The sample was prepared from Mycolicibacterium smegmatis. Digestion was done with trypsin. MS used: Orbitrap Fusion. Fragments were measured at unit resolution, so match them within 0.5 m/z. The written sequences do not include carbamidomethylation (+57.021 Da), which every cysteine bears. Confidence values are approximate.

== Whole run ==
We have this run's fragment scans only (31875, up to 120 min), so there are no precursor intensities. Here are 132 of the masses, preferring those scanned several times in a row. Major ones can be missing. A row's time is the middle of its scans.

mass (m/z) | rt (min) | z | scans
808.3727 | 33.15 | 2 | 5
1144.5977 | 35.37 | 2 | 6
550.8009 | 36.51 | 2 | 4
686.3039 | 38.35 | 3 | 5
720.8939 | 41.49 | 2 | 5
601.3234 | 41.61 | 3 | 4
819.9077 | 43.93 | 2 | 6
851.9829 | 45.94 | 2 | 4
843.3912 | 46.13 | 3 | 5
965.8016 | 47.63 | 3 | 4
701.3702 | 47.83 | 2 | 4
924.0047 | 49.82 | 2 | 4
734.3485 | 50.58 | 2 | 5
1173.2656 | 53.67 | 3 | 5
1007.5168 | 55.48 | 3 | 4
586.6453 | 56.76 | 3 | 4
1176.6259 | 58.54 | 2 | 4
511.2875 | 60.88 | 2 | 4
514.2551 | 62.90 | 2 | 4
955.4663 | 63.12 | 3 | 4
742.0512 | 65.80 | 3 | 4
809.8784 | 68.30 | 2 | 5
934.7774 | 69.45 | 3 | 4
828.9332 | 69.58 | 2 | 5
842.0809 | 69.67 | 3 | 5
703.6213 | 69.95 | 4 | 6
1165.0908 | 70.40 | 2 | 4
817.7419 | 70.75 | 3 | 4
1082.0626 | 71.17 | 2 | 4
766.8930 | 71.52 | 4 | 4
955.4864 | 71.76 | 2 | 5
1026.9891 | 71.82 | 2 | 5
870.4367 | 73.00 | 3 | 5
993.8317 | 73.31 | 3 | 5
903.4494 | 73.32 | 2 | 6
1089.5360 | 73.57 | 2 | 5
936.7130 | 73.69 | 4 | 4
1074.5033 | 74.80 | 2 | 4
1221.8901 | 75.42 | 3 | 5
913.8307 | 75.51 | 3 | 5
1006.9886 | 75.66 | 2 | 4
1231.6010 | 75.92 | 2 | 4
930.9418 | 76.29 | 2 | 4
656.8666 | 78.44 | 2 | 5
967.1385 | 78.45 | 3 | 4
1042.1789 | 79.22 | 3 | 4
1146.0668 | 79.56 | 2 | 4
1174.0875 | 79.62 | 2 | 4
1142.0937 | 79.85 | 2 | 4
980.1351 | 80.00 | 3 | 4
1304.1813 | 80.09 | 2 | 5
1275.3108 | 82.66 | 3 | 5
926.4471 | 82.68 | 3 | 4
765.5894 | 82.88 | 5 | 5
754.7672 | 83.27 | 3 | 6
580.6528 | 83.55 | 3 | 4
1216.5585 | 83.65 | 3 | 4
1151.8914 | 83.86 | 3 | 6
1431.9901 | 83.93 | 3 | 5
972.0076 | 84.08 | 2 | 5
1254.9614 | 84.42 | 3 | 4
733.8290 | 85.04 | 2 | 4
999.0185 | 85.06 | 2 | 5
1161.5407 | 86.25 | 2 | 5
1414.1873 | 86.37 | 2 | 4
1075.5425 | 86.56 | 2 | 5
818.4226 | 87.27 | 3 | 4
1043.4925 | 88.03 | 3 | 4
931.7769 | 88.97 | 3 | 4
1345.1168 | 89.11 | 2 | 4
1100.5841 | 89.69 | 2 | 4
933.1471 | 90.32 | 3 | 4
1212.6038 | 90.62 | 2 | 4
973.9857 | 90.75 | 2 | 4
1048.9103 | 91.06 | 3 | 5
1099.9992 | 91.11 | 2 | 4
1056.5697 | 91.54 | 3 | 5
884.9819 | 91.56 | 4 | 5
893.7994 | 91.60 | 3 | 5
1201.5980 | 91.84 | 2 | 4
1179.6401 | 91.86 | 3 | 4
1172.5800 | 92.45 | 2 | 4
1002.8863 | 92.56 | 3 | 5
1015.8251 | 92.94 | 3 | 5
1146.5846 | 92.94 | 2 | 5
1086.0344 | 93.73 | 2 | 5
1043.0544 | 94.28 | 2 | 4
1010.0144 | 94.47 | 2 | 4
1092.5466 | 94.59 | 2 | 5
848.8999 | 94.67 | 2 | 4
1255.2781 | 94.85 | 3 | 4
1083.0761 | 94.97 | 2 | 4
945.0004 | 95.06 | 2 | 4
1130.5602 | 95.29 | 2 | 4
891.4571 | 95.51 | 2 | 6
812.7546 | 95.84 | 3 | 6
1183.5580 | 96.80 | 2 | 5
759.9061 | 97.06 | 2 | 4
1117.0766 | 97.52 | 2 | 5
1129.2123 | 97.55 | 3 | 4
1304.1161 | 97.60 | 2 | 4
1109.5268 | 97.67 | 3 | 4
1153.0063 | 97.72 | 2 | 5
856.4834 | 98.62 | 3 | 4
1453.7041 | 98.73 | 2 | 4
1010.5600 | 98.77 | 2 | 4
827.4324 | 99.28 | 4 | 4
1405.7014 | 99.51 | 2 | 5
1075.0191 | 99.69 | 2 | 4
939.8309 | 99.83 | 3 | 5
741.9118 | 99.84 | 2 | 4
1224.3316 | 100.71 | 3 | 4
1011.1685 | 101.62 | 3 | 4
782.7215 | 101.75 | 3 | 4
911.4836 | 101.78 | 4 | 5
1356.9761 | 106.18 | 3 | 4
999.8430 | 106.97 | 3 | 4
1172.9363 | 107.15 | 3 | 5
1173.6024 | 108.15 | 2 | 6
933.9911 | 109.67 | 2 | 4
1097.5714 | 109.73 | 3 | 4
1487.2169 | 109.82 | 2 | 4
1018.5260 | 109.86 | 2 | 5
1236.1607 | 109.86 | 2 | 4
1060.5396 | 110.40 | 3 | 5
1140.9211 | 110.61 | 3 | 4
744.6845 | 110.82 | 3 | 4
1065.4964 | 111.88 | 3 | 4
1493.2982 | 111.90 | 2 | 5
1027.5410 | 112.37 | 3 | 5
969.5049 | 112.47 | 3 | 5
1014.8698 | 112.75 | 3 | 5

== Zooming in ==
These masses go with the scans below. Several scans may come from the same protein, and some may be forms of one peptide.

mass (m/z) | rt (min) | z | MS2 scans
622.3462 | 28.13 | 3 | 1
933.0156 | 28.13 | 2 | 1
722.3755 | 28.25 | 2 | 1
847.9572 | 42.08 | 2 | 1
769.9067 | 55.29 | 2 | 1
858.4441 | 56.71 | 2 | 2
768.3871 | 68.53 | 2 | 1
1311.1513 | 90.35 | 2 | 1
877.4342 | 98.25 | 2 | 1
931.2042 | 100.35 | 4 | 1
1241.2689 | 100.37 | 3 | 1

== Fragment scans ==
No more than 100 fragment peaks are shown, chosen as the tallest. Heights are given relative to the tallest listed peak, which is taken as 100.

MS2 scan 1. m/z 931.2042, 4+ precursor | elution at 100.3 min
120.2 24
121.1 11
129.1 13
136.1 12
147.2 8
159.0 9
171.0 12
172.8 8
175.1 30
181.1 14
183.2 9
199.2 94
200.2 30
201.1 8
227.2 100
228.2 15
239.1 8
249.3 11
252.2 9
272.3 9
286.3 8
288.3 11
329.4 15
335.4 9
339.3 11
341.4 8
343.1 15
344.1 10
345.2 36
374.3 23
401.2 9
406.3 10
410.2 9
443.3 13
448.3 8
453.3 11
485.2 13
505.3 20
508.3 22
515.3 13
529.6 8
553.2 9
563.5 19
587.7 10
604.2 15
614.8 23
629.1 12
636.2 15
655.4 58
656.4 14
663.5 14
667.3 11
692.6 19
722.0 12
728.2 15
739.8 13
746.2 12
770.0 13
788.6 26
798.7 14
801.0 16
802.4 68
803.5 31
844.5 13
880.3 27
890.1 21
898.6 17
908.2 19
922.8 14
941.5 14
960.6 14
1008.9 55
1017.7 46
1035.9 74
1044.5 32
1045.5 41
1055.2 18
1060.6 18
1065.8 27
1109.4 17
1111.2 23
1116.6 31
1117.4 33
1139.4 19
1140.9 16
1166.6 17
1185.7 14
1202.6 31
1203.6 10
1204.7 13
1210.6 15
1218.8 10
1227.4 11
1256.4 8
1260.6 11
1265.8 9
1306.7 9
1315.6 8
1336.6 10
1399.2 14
Assignments: b2 = 227.2, a2 = 199.2, y6 = 802.4, y5 = 655.4, b18++ = 1008.9, y3 = 345.2, b20++ = 1117.4, y8 = 1044.5, y6 M+1 = 803.5, y10 or b11 = 1202.6, y1 = 175.1, imm(F) = 120.2, b3 = 374.3, y4 = 508.3, b16-H2O++ = 890.1, y5 M+1 = 656.4, a4 = 443.3, imm(Y) = 136.1, y22++ or b23++ = 1260.6, y2 = 288.3, b4-H2O = 453.3, y11 = 1315.6
Best match: LLFPGPTAEFEAHRETYGDTSSLSANQFFYGLR, probability 99%

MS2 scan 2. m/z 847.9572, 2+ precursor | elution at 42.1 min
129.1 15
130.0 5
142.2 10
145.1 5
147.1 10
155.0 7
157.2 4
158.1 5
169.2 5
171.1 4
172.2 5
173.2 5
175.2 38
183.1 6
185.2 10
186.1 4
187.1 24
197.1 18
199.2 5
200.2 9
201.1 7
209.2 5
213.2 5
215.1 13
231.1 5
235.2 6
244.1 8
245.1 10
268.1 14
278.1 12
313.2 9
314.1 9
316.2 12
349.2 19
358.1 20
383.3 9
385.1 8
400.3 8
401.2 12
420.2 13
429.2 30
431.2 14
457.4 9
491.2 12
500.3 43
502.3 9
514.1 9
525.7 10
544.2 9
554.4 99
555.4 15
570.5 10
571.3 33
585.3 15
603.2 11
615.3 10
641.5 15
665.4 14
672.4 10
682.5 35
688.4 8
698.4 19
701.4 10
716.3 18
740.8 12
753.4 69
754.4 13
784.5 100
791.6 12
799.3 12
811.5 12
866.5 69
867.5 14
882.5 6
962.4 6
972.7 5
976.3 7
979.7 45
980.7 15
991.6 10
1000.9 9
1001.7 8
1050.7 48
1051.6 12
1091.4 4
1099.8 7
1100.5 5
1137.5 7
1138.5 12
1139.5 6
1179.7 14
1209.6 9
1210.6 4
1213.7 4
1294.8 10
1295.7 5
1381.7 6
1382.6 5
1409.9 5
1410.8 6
Assignments: y5 = 554.4, y7 = 753.4, y8 = 866.5, y10 = 1050.7, y9 = 979.7, y1 = 175.2, y6 = 682.5, a2 = 187.1, b7-H2O = 698.4, b2-H2O = 197.1, b7 = 716.3, y9 M+1 = 980.7, y5 M+1 = 555.4, b3-H2O = 268.1, y11 = 1179.7, y8 M+1 = 867.5, y6-NH3 = 665.4, b2 = 215.1, y7 M+1 = 754.4, b4 = 401.2, y10 M+1 = 1051.6, y15++ = 791.6, y12 = 1294.8, y4 = 457.4, y3-NH3 or b4-H2O = 383.3, a7 = 688.4, y3 = 400.3, y1-NH3 = 158.1, b13 = 1295.7, y13 = 1409.9, y1-H2O = 157.2
Best match: LTADDEALLAQPGPKR, probability 99%

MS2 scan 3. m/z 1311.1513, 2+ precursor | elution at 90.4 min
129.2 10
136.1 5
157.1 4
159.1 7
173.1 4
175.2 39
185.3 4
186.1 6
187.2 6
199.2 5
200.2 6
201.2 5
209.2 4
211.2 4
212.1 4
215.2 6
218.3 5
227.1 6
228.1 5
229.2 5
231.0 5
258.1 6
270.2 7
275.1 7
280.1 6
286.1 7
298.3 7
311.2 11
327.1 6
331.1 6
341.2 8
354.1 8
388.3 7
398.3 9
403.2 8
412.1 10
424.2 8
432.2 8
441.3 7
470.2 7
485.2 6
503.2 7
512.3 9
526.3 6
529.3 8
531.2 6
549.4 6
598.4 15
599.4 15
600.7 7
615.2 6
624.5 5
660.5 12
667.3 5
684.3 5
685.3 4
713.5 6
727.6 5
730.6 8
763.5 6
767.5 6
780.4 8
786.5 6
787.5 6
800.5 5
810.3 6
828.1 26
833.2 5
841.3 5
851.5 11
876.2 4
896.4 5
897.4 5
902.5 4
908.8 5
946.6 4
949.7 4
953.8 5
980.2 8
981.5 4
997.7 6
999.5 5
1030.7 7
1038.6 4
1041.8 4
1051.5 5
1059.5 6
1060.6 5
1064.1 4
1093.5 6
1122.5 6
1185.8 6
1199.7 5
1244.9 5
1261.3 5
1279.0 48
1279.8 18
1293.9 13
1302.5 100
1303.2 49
Assignments: precursor-H2O++ = 1302.5, y1 = 175.2, y14++ = 828.1, b3-NH3 = 311.2, y8 = 851.5, b5 = 512.3, y7 = 780.4, y4 = 432.2, b4-NH3 = 424.2, b4 = 441.3, y5 = 503.2, a8 = 767.5, y10 = 1093.5, a2 = 229.2, imm(Y) = 136.1, y1-H2O = 157.1
Best match: QQAIALGLGDRFEEIEANYAAADR, probability 90%

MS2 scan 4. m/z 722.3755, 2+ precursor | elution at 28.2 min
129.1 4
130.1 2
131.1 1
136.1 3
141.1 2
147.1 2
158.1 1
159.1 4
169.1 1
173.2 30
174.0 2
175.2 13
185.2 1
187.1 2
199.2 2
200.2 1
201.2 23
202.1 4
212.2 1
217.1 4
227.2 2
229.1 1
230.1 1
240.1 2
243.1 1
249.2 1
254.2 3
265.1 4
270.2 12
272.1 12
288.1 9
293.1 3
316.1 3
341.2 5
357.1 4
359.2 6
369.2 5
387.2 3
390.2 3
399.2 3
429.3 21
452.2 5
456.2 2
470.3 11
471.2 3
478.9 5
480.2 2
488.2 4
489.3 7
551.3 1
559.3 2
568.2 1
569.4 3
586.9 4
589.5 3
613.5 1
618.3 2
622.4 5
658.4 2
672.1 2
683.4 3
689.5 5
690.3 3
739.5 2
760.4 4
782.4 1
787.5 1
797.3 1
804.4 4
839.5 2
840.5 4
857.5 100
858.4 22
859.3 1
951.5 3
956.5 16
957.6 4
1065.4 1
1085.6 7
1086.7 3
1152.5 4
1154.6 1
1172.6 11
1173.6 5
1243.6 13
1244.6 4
Assignments: y8 = 857.5, a2 = 173.2, b2 = 201.2, y8 M+1 = 858.4, y8++ = 429.3, y9 = 956.5, y12 = 1243.6, y1 = 175.2, b3 = 272.1, y11 = 1172.6, b5-H2O = 470.3, y4 = 489.3, y10 = 1085.6, b4 = 359.2, y9++ = 478.9, y11 M+1 = 1173.6, b4-H2O = 341.2, y12++ = 622.4, y11++ = 586.9, y12 M+1 = 1244.6, y7 = 760.4, b5 = 488.2, y8-NH3 = 840.5, y9 M+1 = 957.6, y10 M+1 = 1086.7, b6-H2O = 569.4, b3-H2O = 254.2, y5 = 618.3, y8-H2O = 839.5
Best match: SIASEVPAAEKADR, probability 99%

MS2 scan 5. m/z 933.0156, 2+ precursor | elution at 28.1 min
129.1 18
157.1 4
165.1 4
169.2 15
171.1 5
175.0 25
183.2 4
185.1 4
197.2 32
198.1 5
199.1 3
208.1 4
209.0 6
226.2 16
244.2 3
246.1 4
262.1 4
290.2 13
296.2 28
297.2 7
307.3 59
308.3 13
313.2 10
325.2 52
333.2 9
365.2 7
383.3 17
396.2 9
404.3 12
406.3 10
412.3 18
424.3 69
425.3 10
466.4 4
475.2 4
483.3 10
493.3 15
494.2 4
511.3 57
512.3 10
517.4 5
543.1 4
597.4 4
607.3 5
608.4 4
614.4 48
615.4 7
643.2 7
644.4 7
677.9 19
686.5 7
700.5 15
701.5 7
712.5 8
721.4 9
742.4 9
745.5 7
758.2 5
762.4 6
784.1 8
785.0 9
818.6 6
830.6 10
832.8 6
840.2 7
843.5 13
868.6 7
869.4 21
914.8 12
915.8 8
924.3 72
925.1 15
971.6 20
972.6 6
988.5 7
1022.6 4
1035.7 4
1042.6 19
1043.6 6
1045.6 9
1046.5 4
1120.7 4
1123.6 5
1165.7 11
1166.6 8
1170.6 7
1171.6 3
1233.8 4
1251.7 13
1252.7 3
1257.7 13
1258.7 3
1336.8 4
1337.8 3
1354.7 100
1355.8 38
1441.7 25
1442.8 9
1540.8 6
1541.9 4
Assignments: y13 = 1354.7, precursor-H2O++ = 924.3, b4 = 424.3, b3-H2O = 307.3, b5 = 511.3, b3 = 325.2, y6 = 614.4, y13 M+1 = 1355.8, y14 = 1441.7, y1 = 175.0, y9 = 971.6, y10 = 1042.6, y13++ = 677.9, b2 = 226.2, b5-H2O = 493.3, b12 = 1251.7, y12 = 1257.7, y8 = 843.5, y4 = 404.3, a5 = 483.3, b4-H2O = 406.3, b5 M+1 = 512.3, b4 M+1 = 425.3, y3 = 333.2, a4 = 396.2, y14 M+1 = 1442.8, y7 = 742.4, y14++ = 721.4, y14-H2O++ = 712.5, y6 M+1 = 615.4, y11 = 1170.6, y10 M+1 = 1043.6, y15 = 1540.8, y9 M+1 = 972.6, y5 = 517.4, b11 = 1123.6, y2 = 246.1, b2-H2O = 208.1, y6-NH3 = 597.4, b6 = 608.4, y15 M+1 = 1541.9, y13-H2O = 1336.8, b12-H2O = 1233.8, b10 = 1022.6, y1-H2O = 157.1, b12 M+1 = 1252.7, y11 M+1 = 1171.6, y12 M+1 = 1258.7
Best match: KPVVSPSQAQTQPIASAR, probability 99%

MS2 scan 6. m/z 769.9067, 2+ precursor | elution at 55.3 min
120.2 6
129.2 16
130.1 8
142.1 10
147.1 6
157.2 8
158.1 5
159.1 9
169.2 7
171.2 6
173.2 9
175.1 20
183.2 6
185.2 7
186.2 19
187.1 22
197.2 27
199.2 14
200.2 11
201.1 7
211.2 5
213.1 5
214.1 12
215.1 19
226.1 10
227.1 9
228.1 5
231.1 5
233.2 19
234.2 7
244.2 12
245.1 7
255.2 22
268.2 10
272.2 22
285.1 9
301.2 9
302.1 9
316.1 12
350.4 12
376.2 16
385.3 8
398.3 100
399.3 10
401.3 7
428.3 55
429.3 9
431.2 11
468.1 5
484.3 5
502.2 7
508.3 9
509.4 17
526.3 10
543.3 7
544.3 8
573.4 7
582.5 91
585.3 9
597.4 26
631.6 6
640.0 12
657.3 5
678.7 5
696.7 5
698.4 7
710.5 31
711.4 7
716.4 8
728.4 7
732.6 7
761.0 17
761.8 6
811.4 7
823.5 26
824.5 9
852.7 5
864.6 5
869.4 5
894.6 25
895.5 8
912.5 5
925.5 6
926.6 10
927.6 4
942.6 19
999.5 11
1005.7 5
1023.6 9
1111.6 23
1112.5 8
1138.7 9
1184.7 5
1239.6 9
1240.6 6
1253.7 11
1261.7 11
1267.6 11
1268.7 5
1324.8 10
Compared with scan 2, this peptide measures about 156.10 Da lighter. Recurring here: that scan's b2, b4 and b7. Moved by the same mass: that scan's y3 to 244.2 (y2 here), y4 to 301.2 (y3 here), y5 to 398.3 (y4 here), y6 to 526.3 (y5 here), y7 to 597.4 (y6 here).
Assignments: y4 = 398.3, y7 = 710.5, b2-H2O = 197.2, y6 = 597.4, y8 = 823.5, y9 = 894.6, a2 = 187.1, b2 = 215.1, b9 = 942.6, y5-NH3 = 509.4, precursor-H2O++ = 761.0, y1-H2O = 129.2, y2 = 244.2, a13 = 1267.6, y12 = 1253.7, y5 = 526.3, y2-H2O = 226.1, y4 M+1 = 399.3, y13 = 1324.8, b3-H2O = 268.2, y5-H2O = 508.3, y10 = 1023.6, y3 = 301.2, y11 = 1138.7, y8 M+1 = 824.5, b7 = 716.4, y9 M+1 = 895.5, b8-H2O = 811.4, b4 = 401.3, b7-H2O = 698.4, y7 M+1 = 711.4, y1 = 147.1, y10-H2O = 1005.7
Best match: LTADDEALLAQPGPK, probability 99%

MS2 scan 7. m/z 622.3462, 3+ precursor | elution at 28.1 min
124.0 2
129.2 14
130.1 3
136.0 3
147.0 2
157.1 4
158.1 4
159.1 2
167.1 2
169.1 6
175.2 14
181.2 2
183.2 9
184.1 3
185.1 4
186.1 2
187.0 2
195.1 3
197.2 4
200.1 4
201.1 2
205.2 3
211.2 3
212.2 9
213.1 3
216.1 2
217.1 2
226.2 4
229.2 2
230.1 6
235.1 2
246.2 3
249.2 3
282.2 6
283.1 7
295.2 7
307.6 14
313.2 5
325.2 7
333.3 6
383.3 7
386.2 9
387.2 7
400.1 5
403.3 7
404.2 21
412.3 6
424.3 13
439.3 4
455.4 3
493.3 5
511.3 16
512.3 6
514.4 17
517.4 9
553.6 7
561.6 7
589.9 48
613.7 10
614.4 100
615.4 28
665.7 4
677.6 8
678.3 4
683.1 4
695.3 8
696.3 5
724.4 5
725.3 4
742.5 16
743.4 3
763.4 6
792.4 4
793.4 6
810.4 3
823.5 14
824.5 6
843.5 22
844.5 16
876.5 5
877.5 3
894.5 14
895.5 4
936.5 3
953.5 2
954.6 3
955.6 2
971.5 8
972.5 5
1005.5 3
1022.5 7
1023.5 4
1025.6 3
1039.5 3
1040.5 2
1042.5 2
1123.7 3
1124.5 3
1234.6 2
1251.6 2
The same neutral mass as scan 5, at another charge and at about the same time. Shared peaks include scan 5's y3, y4, y5, y6, y7, y8, y9 and y10.
Assignments: y6 = 614.4, y6 M+1 = 615.4, y8 = 843.5, y4 = 404.2, y7 = 742.5, b5 = 511.3, b9 = 894.5, b8 = 823.5, y6++ = 307.6, y1 = 175.2, b4 = 424.3, y4-H2O = 386.2, y5 = 517.4, y9 = 971.5, b7 = 695.3, b10 = 1022.5, b3 = 325.2, y3 = 333.3, b8 M+1 = 824.5, b5 M+1 = 512.3, b5-H2O = 493.3, y7-H2O = 724.4, b9-H2O = 876.5, y9 M+1 = 972.5, b7 M+1 = 696.3, b2 = 226.2, b9 M+1 = 895.5, b10 M+1 = 1023.5, y1-H2O = 157.1, y7 M+1 = 743.4, b11 = 1123.7, y2 = 246.2, y10 = 1042.5, y2-NH3 = 229.2, b12 = 1251.6
Best match: KPVVSPSQAQTQPIASAR, probability 99%

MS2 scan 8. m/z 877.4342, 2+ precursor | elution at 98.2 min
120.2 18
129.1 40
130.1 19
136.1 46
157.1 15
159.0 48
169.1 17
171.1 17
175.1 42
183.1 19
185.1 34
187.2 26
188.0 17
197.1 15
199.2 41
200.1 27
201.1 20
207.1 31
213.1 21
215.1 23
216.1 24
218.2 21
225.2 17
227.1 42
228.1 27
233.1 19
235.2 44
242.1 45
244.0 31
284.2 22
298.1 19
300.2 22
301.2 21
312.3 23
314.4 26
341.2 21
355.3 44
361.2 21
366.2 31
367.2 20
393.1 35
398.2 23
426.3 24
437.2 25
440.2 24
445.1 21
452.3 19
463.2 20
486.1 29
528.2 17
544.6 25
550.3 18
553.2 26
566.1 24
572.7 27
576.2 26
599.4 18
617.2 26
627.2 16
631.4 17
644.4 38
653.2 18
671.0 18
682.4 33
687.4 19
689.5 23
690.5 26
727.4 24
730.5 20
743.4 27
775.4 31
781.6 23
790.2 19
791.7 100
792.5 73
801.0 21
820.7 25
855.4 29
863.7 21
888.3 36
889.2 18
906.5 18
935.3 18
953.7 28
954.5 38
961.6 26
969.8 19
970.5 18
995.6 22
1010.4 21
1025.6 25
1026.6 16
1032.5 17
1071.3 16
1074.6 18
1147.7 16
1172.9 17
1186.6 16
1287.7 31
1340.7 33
Assignments: b3 = 355.3, b2 = 227.1, y1 = 175.1, a2 = 199.2, y8 = 954.5, y3 = 393.1, b4 = 486.1, y7 = 855.4, y9 = 1025.6, imm(F) = 120.2, y9 M+1 = 1026.6, y1-H2O = 157.1
Best match: LLQMGDAAVSLM[Oxidation]DAFR, probability 90%

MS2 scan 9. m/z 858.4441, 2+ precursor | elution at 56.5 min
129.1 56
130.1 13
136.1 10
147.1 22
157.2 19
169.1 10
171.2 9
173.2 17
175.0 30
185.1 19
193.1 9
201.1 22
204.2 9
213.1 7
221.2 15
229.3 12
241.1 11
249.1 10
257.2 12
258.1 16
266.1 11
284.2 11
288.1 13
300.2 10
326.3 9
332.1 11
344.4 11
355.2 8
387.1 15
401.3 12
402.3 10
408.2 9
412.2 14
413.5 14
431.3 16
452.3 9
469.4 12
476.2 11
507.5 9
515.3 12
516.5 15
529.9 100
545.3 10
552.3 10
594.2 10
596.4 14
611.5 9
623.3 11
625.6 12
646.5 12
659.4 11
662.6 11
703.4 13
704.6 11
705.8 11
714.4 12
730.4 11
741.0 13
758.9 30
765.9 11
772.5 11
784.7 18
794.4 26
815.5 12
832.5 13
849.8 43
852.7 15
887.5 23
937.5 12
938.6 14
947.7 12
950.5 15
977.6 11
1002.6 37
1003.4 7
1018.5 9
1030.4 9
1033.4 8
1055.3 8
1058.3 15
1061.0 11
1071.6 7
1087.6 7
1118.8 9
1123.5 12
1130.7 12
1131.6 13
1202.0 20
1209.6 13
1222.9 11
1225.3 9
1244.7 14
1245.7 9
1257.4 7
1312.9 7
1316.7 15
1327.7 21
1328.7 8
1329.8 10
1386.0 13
Assignments: precursor-H2O++ = 849.8, y8 = 1002.6, y13++ = 758.9, y1 = 175.0, y7 = 887.5, y1-H2O = 157.2, y11 = 1316.7, y2 = 288.1, b5 = 515.3, y9 = 1130.7, b7 = 714.4, y3 = 401.3, y6 = 772.5, y5 = 659.4, y8 M+1 = 1003.4
Best match: KAAEDAKDDIEELLR, probability 99%

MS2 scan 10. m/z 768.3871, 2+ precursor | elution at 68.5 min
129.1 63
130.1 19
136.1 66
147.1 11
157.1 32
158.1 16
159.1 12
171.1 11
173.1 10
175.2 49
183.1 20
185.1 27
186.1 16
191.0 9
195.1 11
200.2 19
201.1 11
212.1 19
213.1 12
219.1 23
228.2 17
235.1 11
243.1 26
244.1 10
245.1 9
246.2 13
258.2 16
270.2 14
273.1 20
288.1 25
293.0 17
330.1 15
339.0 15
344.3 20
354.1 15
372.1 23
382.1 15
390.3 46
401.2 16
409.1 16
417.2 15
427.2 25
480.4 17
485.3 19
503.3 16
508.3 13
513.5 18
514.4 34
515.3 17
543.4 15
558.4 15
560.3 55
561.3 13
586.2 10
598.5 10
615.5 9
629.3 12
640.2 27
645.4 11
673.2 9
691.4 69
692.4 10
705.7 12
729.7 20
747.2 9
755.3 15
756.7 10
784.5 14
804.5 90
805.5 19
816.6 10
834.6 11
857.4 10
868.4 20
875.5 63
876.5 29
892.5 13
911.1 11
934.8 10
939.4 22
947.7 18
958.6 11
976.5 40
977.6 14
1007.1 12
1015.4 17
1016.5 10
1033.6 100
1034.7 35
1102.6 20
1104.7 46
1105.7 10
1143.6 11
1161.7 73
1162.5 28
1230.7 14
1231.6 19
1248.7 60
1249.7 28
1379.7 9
Assignments: y11 = 1033.6, y8 = 804.5, y13 = 1161.7, y7 = 691.4, y9 = 875.5, a2 = 129.1, y14 = 1248.7, b7 or y6 = 560.3, y1 = 175.2, y12 = 1104.7, y4 = 390.3, y10 = 976.5, y11 M+1 = 1034.7, b2 = 157.1, y9 M+1 = 876.5, y14 M+1 = 1249.7, y13 M+1 = 1162.5, b3 = 288.1, b6-H2O = 485.3, y8 M+1 = 805.5, y14-NH3 = 1231.6, y2-H2O = 228.2, b6 or y5 = 503.3, b3-H2O = 270.2, y10 M+1 = 977.6, y2 = 246.2, y10-H2O or b11-H2O = 958.6, y7 M+1 = 692.4, y12 M+1 = 1105.7, y15 = 1379.7
Best match: GVMSGAGTALMGIGSAR, probability 99%

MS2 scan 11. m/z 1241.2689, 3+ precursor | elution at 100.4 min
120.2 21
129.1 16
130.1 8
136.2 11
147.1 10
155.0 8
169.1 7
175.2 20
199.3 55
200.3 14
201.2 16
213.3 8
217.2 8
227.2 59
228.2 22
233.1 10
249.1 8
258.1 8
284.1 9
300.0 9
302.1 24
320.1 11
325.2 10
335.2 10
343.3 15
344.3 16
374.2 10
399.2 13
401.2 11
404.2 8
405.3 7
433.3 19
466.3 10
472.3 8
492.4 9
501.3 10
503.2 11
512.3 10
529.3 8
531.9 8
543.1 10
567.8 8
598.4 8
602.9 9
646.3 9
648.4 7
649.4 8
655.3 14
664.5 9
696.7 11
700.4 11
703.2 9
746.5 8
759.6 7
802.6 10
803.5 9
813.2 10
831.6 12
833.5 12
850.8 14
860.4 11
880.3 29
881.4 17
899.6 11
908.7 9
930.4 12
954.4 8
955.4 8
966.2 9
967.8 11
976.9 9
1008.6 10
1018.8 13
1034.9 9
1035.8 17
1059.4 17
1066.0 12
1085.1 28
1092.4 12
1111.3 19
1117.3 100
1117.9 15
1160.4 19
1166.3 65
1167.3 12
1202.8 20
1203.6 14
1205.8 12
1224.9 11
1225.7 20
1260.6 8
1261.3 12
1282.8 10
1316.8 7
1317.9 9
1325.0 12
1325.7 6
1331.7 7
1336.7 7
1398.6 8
Same neutral mass as scan 1, in a different charge state and at about the same time. Shared peaks include scan 1's b2, b3, y1, y5 and y6.
Assignments: b20++ or y30+++ = 1117.3, y31+++ = 1166.3, b2 = 227.2, a2 = 199.3, imm(F) = 120.2, y1 = 175.2, b11 or y10 = 1202.8, y5 = 655.3, y7 = 930.4, imm(Y) = 136.2, b3 = 374.2, y6 = 802.6, b9-H2O = 908.7, y24++ = 1398.6
Best match: LLFPGPTAEFEAHRETYGDTSSLSANQFFYGLR, probability 90%

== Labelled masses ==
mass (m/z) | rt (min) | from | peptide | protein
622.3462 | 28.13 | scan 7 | KPVVSPSQAQTQPIASAR | ftsZ
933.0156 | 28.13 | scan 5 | KPVVSPSQAQTQPIASAR | ftsZ
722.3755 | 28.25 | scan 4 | SIASEVPAAEKADR | pca
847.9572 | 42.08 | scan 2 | LTADDEALLAQPGPKR | pca
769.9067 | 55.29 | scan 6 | LTADDEALLAQPGPK | pca
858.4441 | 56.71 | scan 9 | KAAEDAKDDIEELLR | ftsZ
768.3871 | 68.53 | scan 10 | GVMSGAGTALMGIGSAR | ftsZ
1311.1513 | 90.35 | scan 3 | QQAIALGLGDRFEEIEANYAAADR | pca
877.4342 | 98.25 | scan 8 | LLQMGDAAVSLM[Oxidation]DAFR | ftsZ
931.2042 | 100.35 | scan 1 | LLFPGPTAEFEAHRETYGDTSSLSANQFFYGLR | pca
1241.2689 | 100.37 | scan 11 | LLFPGPTAEFEAHRETYGDTSSLSANQFFYGLR | pca

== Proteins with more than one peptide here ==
- Scans 1, 2, 3, 4, 6 and 11: 5 peptides of Pyruvate carboxylase (pca, I7G857). These scans cover residues 835-858, 939-954, 961-993 and 1043-1056 of its 1127 residues.
- Scans 5, 7, 8, 9 and 10: 4 peptides of Cell division protein FtsZ (ftsZ, I7GBM4). These scans cover residues 100-114, 189-204, 236-252 and 343-360 of its 408 residues.